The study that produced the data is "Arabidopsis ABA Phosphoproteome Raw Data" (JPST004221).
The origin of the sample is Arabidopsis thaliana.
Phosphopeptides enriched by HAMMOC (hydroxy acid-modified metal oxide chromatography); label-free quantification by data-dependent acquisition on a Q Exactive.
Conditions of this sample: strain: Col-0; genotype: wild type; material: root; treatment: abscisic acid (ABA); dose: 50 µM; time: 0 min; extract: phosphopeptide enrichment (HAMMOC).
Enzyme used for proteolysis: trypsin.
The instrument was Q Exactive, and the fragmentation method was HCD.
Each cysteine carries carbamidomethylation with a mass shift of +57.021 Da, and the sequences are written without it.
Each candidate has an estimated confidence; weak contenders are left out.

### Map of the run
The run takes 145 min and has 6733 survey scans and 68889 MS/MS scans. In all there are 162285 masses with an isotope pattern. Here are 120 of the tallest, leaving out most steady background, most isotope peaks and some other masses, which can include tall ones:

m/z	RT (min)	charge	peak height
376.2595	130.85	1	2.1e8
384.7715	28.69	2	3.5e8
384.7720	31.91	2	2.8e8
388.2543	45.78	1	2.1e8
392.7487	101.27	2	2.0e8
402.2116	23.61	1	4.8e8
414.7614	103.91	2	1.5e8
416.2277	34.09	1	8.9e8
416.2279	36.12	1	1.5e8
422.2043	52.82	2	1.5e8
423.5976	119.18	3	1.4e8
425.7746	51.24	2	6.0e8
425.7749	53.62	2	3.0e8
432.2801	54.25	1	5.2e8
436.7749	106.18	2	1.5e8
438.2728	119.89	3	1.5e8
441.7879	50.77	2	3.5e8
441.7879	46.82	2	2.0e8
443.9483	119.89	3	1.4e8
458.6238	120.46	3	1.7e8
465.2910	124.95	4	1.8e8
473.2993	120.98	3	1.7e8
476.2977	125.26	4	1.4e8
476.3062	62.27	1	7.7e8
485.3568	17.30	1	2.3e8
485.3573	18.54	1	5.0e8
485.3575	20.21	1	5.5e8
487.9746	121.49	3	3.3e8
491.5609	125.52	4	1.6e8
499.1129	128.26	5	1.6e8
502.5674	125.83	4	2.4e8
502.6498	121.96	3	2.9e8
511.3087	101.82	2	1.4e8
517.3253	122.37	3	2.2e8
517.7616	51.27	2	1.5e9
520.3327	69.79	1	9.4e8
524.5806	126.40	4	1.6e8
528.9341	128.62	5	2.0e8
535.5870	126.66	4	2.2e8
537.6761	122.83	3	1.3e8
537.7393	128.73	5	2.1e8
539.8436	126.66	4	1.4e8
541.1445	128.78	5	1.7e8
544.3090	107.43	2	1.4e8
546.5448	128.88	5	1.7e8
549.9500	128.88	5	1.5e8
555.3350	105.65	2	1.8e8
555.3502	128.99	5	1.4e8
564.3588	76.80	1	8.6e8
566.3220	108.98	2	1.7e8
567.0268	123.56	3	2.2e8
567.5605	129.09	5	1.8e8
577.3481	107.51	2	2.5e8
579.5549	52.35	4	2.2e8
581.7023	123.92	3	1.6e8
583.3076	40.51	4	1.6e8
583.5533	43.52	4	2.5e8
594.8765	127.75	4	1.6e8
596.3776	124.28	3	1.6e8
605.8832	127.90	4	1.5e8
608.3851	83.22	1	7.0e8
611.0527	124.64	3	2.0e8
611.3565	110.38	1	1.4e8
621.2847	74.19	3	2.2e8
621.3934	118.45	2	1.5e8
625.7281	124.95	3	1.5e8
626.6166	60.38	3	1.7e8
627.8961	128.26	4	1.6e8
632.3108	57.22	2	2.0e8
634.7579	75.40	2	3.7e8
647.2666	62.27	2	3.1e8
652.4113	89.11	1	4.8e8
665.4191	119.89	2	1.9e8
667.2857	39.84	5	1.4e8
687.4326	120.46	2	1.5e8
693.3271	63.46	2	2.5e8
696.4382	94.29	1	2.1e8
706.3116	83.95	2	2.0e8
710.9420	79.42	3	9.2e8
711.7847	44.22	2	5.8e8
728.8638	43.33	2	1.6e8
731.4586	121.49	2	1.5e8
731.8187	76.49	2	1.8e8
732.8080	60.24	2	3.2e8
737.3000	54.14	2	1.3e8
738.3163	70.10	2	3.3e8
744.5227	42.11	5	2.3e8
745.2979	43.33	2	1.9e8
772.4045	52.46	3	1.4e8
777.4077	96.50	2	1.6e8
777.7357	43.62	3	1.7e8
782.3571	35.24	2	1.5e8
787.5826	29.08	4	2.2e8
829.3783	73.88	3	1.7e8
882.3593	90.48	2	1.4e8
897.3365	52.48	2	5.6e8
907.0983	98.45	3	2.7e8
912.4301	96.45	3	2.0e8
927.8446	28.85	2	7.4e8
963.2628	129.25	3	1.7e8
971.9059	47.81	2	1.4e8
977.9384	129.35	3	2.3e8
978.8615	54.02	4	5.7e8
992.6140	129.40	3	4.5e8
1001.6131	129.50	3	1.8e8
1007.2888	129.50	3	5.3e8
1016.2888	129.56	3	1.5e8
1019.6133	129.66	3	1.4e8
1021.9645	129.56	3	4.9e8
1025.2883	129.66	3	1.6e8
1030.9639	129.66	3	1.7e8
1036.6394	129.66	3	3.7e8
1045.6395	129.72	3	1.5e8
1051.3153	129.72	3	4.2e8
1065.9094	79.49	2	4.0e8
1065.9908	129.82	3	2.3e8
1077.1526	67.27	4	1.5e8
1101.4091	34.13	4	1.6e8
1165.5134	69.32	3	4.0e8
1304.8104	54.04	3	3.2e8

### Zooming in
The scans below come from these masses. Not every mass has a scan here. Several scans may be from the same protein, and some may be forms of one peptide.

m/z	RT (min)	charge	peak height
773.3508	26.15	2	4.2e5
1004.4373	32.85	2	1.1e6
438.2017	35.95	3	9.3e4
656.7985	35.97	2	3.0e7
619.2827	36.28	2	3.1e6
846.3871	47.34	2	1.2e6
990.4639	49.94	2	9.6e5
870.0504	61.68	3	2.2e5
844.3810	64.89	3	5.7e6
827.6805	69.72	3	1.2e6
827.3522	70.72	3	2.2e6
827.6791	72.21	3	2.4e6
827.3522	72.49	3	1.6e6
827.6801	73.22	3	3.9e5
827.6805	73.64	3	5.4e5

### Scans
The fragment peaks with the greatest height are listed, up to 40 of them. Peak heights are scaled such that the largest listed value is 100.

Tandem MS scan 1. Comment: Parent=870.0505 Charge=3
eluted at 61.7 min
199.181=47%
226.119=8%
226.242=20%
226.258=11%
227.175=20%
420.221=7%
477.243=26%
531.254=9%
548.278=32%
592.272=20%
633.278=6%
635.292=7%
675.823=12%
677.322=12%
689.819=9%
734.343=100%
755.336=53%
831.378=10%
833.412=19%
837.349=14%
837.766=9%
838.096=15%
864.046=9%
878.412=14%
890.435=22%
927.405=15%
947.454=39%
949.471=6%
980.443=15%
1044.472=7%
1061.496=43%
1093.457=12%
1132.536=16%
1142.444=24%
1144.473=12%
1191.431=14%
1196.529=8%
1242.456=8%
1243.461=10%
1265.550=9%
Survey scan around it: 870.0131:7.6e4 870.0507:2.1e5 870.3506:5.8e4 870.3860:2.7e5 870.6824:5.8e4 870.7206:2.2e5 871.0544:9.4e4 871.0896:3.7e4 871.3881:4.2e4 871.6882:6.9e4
Top hit: KSNFDYPQSES(ph)LANGGVGEAGGTSR
Match confidence: 75%
Lower-ranked matches: KSNFDYPQS(ph)ESLANGGVGEAGGTSR (prob. 20%)
Too few site-determining ions to place the modification firmly.
Protein: SUN domain-containing protein 1 (SUN1, Q9FF75)
Assignments, assuming the first: y8 at 734.343 | b6 at 755.336 | y12 at 1061.496 | y11 at 947.454 | y6 at 548.278 | b4 at 477.243 | y10 at 890.435 | b5 at 592.272 | y9 at 833.412 | y13 at 1132.536 | y19^2 at 927.405 | b8 at 980.443 | y19-H3PO4^2 at 878.412 | y7 at 677.322 | p-H2O^3 at 864.046 | b12-H3PO4^2 at 689.819 | y12^2 at 531.254 | b11-H3PO4 at 1265.550 | b10 at 1196.529 | internal-PQ at 226.119 | y12-NH3 at 1044.472 | y4 at 420.221 | b11-H3PO4^2 at 633.278

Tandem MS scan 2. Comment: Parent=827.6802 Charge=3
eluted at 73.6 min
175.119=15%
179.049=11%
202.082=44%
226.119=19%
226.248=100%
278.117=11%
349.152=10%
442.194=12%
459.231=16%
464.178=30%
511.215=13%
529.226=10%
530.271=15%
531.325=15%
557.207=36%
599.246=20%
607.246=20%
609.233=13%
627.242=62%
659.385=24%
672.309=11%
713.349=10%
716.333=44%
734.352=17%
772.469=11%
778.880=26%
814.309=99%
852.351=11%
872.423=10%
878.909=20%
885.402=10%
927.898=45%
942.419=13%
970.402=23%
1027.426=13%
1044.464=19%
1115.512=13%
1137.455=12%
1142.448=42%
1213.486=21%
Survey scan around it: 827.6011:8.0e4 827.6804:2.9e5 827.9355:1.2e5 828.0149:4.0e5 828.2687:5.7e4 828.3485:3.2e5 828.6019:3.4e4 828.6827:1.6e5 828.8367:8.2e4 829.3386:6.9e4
Top hit: SNFDYPQSESLAN(deam)GGVGEAGGTS(ph)R
Match confidence: 90%
Protein: SUN domain-containing protein 1 (SUN1, Q9FF75)
Assignments: y8 at 814.309 | b5 at 627.242 | y19^2 at 927.898 | b2 at 202.082 | y8-H3PO4 at 716.333 | y12 at 1142.448 | y5 at 557.207 | b4 at 464.178 | y10 at 970.402 | y13 at 1213.486 | a5 at 599.246 | y13^2 at 607.246 | y19-H3PO4^2 at 878.909 | y12-H3PO4 at 1044.464 | internal-PQ at 226.119 | y5-H3PO4 at 459.231 | y6-H3PO4 at 530.271 | y1 at 175.119 | y11 at 1027.426 | b5-H2O at 609.233 | y13-H3PO4 at 1115.512 | internal-PQSE at 442.194 | b10-H2O at 1137.455 | b7 at 852.351 | b3 at 349.152 | internal-PQSES at 529.226 | y10-H3PO4 at 872.423

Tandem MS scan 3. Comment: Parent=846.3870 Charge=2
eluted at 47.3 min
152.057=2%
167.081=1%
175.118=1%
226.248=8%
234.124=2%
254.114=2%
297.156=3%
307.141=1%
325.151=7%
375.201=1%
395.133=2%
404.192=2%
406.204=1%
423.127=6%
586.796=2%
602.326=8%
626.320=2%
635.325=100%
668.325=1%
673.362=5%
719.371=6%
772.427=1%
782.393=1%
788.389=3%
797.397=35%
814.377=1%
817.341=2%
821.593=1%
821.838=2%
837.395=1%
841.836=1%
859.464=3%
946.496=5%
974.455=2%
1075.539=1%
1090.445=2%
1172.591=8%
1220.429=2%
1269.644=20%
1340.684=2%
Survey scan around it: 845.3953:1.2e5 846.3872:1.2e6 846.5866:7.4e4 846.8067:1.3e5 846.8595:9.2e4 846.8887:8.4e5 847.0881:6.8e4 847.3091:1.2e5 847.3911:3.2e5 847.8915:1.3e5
Top hit: SS(ph)PAPPESSVAPVSSGR
Match confidence: 70%
Lower-ranked matches: S(ph)SPAPPESSVAPVSSGR (prob. 25%)
Too few site-determining ions to place the modification firmly.
Protein: E3 ubiquitin ligase PARAQUAT TOLERANCE 3 (PQT3, F4JP52)
Assignments, assuming the first: y13^2 at 635.325 | p-H3PO4^2 at 797.397 | y13 at 1269.644 | y12 at 1172.591 | y6 at 602.326 | b4-H3PO4 at 325.151 | y15^2 at 719.371 | b4 at 423.127 | y10 at 946.496 | y7 at 673.362 | y9 at 859.464 | y13-H2O^2 at 626.320 | y12^2 at 586.796 | a4 at 395.133 | b3-H3PO4 at 254.114 | y14 at 1340.684 | b11 at 1090.445 | y8 at 772.427 | y4 at 406.204 | y11 at 1075.539 | y1 at 175.118

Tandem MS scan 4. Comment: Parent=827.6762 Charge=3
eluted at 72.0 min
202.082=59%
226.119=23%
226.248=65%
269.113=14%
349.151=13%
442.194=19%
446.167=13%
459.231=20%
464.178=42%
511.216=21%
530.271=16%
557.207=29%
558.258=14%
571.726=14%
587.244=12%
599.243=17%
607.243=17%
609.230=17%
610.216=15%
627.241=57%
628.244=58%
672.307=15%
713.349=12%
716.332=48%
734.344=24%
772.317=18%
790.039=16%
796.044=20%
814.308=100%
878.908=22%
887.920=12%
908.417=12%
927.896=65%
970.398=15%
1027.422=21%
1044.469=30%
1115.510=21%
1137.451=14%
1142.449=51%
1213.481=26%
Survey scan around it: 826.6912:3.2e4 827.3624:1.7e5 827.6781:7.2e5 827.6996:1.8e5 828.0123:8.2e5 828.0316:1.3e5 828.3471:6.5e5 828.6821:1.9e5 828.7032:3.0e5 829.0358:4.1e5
The same precursor as scan 2, but 2 min earlier. A modification may sit on another residue here, which would move the fragments between the two sites. Shared peaks include that scan's y5, y8, y10, y11, y12, y13, y13^2 and y19^2.
Top hit: SNFDYPQSESLAN(deam)GGVGEAGGT(ph)SR
Match confidence: 90%
Protein: SUN domain-containing protein 1 (SUN1, Q9FF75)
Assignments: y8 at 814.308 | y19^2 at 927.896 | b2 at 202.082 | y6 at 628.244 | b5 at 627.241 | y12 at 1142.449 | y8-H3PO4 at 716.332 | b4 at 464.178 | y12-H3PO4 at 1044.469 | y5 at 557.207 | y13 at 1213.481 | internal-PQ at 226.119 | y19-H3PO4^2 at 878.908 | y13-H3PO4 at 1115.510 | y11 at 1027.422 | y5-H3PO4 at 459.231 | internal-PQSE at 442.194 | a5 at 599.243 | b5-H2O at 609.230 | y13^2 at 607.243 | y6-H3PO4 at 530.271 | y10 at 970.398 | b5-NH3 at 610.216 | y13-H3PO4^2 at 558.258 | b10-H2O at 1137.451 | y12^2 at 571.726 | b4-H2O at 446.167 | b3 at 349.151

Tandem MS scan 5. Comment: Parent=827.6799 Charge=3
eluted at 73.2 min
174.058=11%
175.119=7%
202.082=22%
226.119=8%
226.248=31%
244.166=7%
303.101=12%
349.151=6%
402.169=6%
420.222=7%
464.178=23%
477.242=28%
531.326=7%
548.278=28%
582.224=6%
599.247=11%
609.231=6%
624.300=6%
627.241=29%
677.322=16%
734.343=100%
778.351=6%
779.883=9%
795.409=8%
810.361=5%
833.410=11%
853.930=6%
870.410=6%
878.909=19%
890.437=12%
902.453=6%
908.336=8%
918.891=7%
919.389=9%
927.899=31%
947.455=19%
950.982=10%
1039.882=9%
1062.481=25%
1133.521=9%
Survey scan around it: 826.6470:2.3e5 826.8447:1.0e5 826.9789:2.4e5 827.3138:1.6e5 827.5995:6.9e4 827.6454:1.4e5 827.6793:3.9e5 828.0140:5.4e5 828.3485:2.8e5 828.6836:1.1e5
Same precursor as scan 2 and at about the same time. A modification may sit on another residue here, which would move the fragments between the two sites. Shared peaks include scan 2's b2, b3, b4, b5, y1 and y19^2.
Top hit: SNFDYPQSES(ph)LAN(deam)GGVGEAGGTSR
Match confidence: 90%
Protein: SUN domain-containing protein 1 (SUN1, Q9FF75)
Assignments: y8 at 734.343 | y19^2 at 927.899 | b5 at 627.241 | y5 at 477.242 | y6 at 548.278 | y12 at 1062.481 | b4 at 464.178 | b2 at 202.082 | y11 at 947.455 | y19-H3PO4^2 at 878.909 | y7 at 677.322 | y10 at 890.437 | y9 at 833.410 | a5 at 599.247 | y13 at 1133.521 | y19-NH3^2 at 919.389 | internal-PQ at 226.119 | y1 at 175.119 | y19-H2O^2 at 918.891 | y4 at 420.222 | b3 at 349.151 | b5-H2O at 609.231

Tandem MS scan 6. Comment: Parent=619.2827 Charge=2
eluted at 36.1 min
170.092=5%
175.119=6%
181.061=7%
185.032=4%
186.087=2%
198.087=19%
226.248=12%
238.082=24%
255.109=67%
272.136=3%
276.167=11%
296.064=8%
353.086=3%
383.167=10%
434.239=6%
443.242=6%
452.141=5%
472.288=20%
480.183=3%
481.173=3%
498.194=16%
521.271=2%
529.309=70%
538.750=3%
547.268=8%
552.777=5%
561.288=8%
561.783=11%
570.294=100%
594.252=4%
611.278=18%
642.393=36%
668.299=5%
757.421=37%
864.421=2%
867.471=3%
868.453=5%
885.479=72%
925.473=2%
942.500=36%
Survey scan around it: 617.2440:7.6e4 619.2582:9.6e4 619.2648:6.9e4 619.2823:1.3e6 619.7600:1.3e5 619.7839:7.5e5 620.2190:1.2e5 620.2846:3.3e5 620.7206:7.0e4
Top hit: S(ph)QGQDLGPVTR
Match confidence: 99%
Protein: SUN domain-containing protein 1 (SUN1, Q9FF75)
Assignments: p-H3PO4^2 at 570.294 | y8 at 885.479 | y5 at 529.309 | b3-H3PO4 at 255.109 | y7 at 757.421 | y9 at 942.500 | y6 at 642.393 | y4 at 472.288 | b2-H3PO4 at 198.087 | b6-H3PO4 at 611.278 | b5-H3PO4 at 498.194 | y2 at 276.167 | b4-H3PO4 at 383.167 | b2 at 296.064 | y8-H2O^2 at 434.239 | y1 at 175.119 | y8^2 at 443.242 | b7-H3PO4 at 668.299 | y8-NH3 at 868.453 | b3 at 353.086 | y8-H2O at 867.471 | b9-H3PO4 at 864.421 | y9-NH3 at 925.473 | internal-QG at 186.087

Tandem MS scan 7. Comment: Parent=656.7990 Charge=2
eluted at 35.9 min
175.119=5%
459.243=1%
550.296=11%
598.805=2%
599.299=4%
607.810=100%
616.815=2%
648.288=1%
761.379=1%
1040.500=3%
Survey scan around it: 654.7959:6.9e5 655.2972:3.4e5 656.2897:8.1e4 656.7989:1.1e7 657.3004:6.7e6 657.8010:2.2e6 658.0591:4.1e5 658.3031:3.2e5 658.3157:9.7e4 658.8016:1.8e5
Top hit: DLS(ph)RGEATLDR
Match confidence: 90%
Protein: SUN domain-containing protein 1 (SUN1, Q9FF75)
Assignments: p-H3PO4^2 at 607.810 | y10-H3PO4^2 at 550.296 | y1 at 175.119 | b10-H3PO4 at 1040.500 | p-NH3^2 at 648.288 | y8^2 at 459.243 | y7 at 761.379

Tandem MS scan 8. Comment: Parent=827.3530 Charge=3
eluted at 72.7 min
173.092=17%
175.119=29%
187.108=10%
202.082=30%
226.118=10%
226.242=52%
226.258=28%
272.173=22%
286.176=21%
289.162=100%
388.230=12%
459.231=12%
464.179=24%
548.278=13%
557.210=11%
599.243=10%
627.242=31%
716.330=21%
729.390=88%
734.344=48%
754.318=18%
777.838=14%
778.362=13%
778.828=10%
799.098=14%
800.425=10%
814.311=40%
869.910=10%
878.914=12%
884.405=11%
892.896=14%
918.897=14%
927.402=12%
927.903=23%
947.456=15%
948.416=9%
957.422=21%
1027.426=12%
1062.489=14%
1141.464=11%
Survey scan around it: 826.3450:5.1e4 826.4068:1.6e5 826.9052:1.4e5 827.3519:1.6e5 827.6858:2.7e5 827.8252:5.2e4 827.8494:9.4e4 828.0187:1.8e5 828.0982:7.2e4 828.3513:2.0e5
Compared with scan 4, this peptide measures about 0.97 Da lighter. The peaks in common include scan 4's b2, b4, b5, y5, y8 and y11. Shifted by that mass, divided by the ion's charge: scan 4's y12 to 1141.464, y19^2 to 927.402.
Top hit: SNFDYPQSESLANGGVGEAGGTS(ph)R
Match confidence: 65%
Lower-ranked matches: SNFDYPQSESLANGGVGEAGGT(ph)SR (prob. 25%)
Too few site-determining ions to place the modification firmly.
Protein: SUN domain-containing protein 1 (SUN1, Q9FF75)
Assignments, assuming the first: y8 at 814.311 | b5 at 627.242 | b2 at 202.082 | y1 at 175.119 | b4 at 464.179 | y19^2 13C at 927.903 | y8-H3PO4 at 716.330 | y19-NH3^2 at 918.897 | y5-H3PO4 at 459.231 | y19^2 at 927.402 | y11 at 1027.426 | y12 at 1141.464 | y5 at 557.210 | a5 at 599.243

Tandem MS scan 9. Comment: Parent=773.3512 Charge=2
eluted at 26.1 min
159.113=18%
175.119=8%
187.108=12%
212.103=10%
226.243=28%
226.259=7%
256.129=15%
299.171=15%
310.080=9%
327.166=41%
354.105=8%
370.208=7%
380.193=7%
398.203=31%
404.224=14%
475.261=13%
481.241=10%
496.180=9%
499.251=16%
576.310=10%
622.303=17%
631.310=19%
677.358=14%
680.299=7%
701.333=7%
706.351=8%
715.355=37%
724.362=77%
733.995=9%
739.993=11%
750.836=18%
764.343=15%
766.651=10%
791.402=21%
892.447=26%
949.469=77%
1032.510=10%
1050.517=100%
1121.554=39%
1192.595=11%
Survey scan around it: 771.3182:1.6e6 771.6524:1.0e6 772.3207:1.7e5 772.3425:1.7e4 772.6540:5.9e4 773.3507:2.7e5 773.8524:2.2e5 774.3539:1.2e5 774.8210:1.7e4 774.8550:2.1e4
Top hit: SVS(ph)AATGTNTTATQR
Match confidence: 99%
Protein: SUN domain-containing protein 1 (SUN1, Q9FF75)
Assignments: y10 at 1050.517 | p-H3PO4^2 at 724.362 | y9 at 949.469 | b4-H3PO4 at 327.166 | y11 at 1121.554 | b5-H3PO4 at 398.203 | y8 at 892.447 | y7 at 791.402 | y13-H3PO4^2 at 631.310 | a2 at 159.113 | b6-H3PO4 at 499.251 | p-H2O^2 at 764.343 | b3-H3PO4 at 256.129 | y3 at 404.224 | y6 at 677.358 | y4 at 475.261 | b2 at 187.108 | y12 at 1192.595 | y5 at 576.310 | y10-H2O at 1032.510 | b5 at 496.180 | internal-S(ph)AA at 310.080 | y1 at 175.119 | b3 at 354.105 | y13^2 at 680.299

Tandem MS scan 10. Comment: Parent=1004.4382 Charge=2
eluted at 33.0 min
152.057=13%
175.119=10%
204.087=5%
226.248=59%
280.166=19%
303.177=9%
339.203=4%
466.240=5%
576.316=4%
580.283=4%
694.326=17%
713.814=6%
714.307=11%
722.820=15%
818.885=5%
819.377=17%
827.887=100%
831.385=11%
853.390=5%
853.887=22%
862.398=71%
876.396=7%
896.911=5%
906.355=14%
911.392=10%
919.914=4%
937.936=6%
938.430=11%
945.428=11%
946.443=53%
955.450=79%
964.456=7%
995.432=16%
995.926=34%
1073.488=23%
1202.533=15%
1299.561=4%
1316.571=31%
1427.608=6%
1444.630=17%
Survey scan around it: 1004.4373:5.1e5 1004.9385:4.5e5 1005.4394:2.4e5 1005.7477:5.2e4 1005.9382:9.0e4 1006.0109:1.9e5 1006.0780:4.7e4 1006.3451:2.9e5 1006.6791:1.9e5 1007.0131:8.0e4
Top hit: no reliable match

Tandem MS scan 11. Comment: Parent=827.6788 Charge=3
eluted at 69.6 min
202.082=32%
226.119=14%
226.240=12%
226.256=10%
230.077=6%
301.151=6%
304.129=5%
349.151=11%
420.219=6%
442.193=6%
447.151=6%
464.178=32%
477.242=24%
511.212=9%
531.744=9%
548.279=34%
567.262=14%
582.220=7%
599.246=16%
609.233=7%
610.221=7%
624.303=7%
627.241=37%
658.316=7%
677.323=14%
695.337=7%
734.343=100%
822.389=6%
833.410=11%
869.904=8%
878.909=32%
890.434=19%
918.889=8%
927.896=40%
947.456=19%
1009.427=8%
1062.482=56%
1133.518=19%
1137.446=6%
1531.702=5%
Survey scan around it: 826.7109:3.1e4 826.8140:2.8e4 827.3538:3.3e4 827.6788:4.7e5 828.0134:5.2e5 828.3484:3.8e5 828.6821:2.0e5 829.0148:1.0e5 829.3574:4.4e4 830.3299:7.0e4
The same precursor as scan 5, but 4 min earlier. Shared peaks include scan 5's y7, y8, y9, y10, y11, y12, y13 and y19^2.
Top hit: SNFDYPQSES(ph)LAN(deam)GGVGEAGGTSR
Match confidence: 90%
Protein: SUN domain-containing protein 1 (SUN1, Q9FF75)
Assignments: y8 at 734.343 | y12 at 1062.482 | y19^2 at 927.896 | b5 at 627.241 | y6 at 548.279 | y19-H3PO4^2 at 878.909 | b4 at 464.178 | b2 at 202.082 | y5 at 477.242 | y13 at 1133.518 | y11 at 947.456 | y10 at 890.434 | a5 at 599.246 | y13^2 at 567.262 | y7 at 677.323 | internal-PQ at 226.119 | b3 at 349.151 | y9 at 833.410 | y12^2 at 531.744 | y20^2 at 1009.427 | y19-H2O^2 at 918.889 | b5-H2O at 609.233 | b5-NH3 at 610.221 | y15-H3PO4^2 at 658.316 | internal-N(deam)GG at 230.077 | y4 at 420.219 | b10-H3PO4 at 1137.446 | b4-NH3 at 447.151 | internal-PQSE at 442.193 | y17-H3PO4 at 1531.702

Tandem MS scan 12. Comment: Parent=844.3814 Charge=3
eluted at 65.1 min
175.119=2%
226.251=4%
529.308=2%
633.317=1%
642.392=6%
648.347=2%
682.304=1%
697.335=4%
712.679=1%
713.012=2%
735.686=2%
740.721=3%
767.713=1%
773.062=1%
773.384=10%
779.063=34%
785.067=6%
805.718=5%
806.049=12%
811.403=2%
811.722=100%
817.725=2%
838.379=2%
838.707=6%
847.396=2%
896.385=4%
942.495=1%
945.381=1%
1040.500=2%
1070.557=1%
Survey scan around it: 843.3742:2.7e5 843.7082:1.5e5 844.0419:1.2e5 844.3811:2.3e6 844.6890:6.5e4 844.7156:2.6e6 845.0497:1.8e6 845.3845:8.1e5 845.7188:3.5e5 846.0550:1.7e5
Relative to scan 6, the neutral mass is about 1293.57 Da heavier. The peaks in common include that scan's y1, y5, y6 and y9.
Top hit: DLS(ph)RGEATLDRS(ph)QGQDLGPVTR
Match confidence: 75%
Lower-ranked matches: DLSRGEAT(ph)LDRS(ph)QGQDLGPVTR (prob. 15%)
Too few site-determining ions to place the modification firmly.
Protein: SUN domain-containing protein 1 (SUN1, Q9FF75)
Assignments, assuming the first: p-H3PO4^3 at 811.722 | p-NH3^3 at 838.707 | y6 at 642.392 | b16-H3PO4^2 at 896.385 | y12^2 at 697.335 | p-H2O^3 at 838.379 | y5 at 529.308 | b10-H3PO4 at 1040.500 | y19^3 13C at 713.012 | y12-H3PO4^2 at 648.347 | y1 at 175.119 | y9 at 942.495 | b16^2 at 945.381 | y10 at 1070.557 | b12-H3PO4^2 at 682.304 | y19^3 at 712.679

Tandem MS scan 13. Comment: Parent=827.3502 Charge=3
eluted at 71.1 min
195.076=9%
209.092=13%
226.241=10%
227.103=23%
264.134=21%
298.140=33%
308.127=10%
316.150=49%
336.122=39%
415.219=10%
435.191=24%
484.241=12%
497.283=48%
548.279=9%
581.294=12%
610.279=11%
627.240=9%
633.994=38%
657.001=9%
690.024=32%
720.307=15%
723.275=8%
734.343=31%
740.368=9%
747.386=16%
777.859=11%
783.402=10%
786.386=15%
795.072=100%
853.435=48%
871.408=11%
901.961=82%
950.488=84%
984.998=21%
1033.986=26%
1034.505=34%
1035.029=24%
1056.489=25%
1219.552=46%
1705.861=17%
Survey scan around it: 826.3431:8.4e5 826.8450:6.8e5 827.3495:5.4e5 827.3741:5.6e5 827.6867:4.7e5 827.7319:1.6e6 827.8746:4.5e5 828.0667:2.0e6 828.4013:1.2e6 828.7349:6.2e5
Top hit: SNFDYPQSES(ph)LANGGVGEAGGTSR
Match confidence: 30%
Lower-ranked matches: SNFDYPQS(ph)ESLANGGVGEAGGTSR (prob. 20%); S(ph)NFDYPQSESLANGGVGEAGGTSR (prob. 5%)
Too few site-determining ions to place the modification firmly.
Protein: SUN domain-containing protein 1 (SUN1, Q9FF75), if the peptide is right
Assignments, assuming the first: y8 at 734.343 | b5 at 627.240 | y6 at 548.279

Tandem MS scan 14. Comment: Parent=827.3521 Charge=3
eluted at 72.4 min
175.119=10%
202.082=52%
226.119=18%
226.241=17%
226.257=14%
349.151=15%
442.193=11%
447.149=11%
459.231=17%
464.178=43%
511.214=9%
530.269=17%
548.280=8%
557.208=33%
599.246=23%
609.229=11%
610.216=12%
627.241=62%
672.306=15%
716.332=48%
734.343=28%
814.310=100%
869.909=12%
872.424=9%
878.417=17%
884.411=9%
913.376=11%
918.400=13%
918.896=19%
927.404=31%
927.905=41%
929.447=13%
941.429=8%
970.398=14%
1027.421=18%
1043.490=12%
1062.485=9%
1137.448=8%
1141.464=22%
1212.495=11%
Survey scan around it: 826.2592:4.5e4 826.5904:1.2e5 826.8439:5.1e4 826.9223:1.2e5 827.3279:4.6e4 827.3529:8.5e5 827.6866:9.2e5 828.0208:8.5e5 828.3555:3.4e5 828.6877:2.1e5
Relative to scan 4, the neutral mass is about 0.97 Da lighter. The peaks in common include that scan's b2, b3, b4, b5, y5, y8, y10 and y11. Shifted by that mass, divided by the ion's charge: that scan's y12 to 1141.464, y13 to 1212.495, y19^2 to 927.404.
Top hit: SNFDYPQSESLANGGVGEAGGTS(ph)R
Match confidence: 70%
Lower-ranked matches: SNFDYPQSESLANGGVGEAGGT(ph)SR (prob. 25%)
Too few site-determining ions to place the modification firmly.
Protein: SUN domain-containing protein 1 (SUN1, Q9FF75)
Assignments, assuming the first: y8 at 814.310 | b5 at 627.241 | b2 at 202.082 | y8-H3PO4 at 716.332 | b4 at 464.178 | y19^2 13C at 927.905 | y5 at 557.208 | y19^2 at 927.404 | a5 at 599.246 | y12 at 1141.464 | y19-NH3^2 at 918.896 | y11 at 1027.421 | internal-PQ at 226.119 | y6-H3PO4 at 530.269 | y19-H3PO4^2 at 878.417 | y5-H3PO4 at 459.231 | b3 at 349.151 | y10 at 970.398 | y11-H3PO4 at 929.447 | y19-H2O^2 at 918.400 | b5-NH3 at 610.216 | y12-H3PO4 at 1043.490 | internal-PQSE at 442.193 | b4-NH3 at 447.149 | y13 at 1212.495 | b5-H2O at 609.229 | y9 at 913.376 | y1 at 175.119 | y10-H3PO4 at 872.424 | b10-H2O at 1137.448

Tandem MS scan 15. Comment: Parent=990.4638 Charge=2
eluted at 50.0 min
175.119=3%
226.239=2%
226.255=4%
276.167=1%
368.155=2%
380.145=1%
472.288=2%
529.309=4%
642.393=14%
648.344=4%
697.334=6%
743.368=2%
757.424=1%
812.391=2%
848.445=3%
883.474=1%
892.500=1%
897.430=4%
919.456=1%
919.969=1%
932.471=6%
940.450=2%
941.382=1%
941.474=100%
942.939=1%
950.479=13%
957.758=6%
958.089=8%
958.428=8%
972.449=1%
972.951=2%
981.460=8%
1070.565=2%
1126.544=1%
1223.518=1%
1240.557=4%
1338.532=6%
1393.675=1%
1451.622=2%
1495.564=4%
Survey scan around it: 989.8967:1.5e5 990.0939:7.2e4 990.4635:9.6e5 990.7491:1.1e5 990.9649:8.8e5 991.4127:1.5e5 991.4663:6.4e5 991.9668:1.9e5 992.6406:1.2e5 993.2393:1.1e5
Compared with scan 6, this peptide measures about 742.36 Da heavier. Recurring here: that scan's y1, y2, y4, y5, y6 and y7.
Top hit: GEATLDRS(ph)QGQDLGPVTR
Match confidence: 99%
Protein: SUN domain-containing protein 1 (SUN1, Q9FF75)
Assignments: p-H3PO4^2 at 941.474 | y6 at 642.393 | p-H2O^2 at 981.460 | b12 at 1338.532 | y12^2 at 697.334 | b12-H3PO4 at 1240.557 | y5 at 529.309 | y12-H3PO4^2 at 648.344 | y16^2 at 897.430 | y16-H3PO4^2 at 848.445 | y1 at 175.119 | y10 at 1070.565 | b7 at 743.368 | b9-H3PO4 at 940.450 | b8-H3PO4 at 812.391 | b13 at 1451.622 | y4 at 472.288 | y7 at 757.424 | y2 at 276.167 | b11 at 1223.518

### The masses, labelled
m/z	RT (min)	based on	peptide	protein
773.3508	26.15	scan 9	SVS(ph)AATGTNTTATQR	SUN1
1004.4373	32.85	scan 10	unlabelled	-
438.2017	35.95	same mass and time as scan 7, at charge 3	DLS(ph)RGEATLDR	SUN1
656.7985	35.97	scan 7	DLS(ph)RGEATLDR	SUN1
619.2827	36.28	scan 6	S(ph)QGQDLGPVTR	SUN1
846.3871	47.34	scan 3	SS(ph)PAPPESSVAPVSSGR (site uncertain)	PQT3
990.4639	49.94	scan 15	GEATLDRS(ph)QGQDLGPVTR	SUN1
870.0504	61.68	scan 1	KSNFDYPQSES(ph)LANGGVGEAGGTSR (site uncertain)	SUN1
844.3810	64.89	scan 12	DLS(ph)RGEATLDRS(ph)QGQDLGPVTR (site uncertain)	SUN1
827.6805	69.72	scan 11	SNFDYPQSES(ph)LAN(deam)GGVGEAGGTSR	SUN1
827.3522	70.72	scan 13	SNFDYPQSES(ph)LANGGVGEAGGTSR (only a guess)	SUN1, if the peptide is right
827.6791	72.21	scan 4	SNFDYPQSESLAN(deam)GGVGEAGGT(ph)SR	SUN1
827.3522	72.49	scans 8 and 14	SNFDYPQSESLANGGVGEAGGTS(ph)R (site uncertain)	SUN1
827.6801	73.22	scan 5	SNFDYPQSES(ph)LAN(deam)GGVGEAGGTSR	SUN1
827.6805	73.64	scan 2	SNFDYPQSESLAN(deam)GGVGEAGGTS(ph)R	SUN1

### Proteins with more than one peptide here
- Scans 1, 2, 4, 5, 6, 7, 8, 9, 11, 12, 14 and 15: 7 peptides of SUN domain-containing protein 1 (SUN1, Q9FF75). These scans cover residues 27-73 and 75-89 of its 471 residues. Scan 13 may belong here too.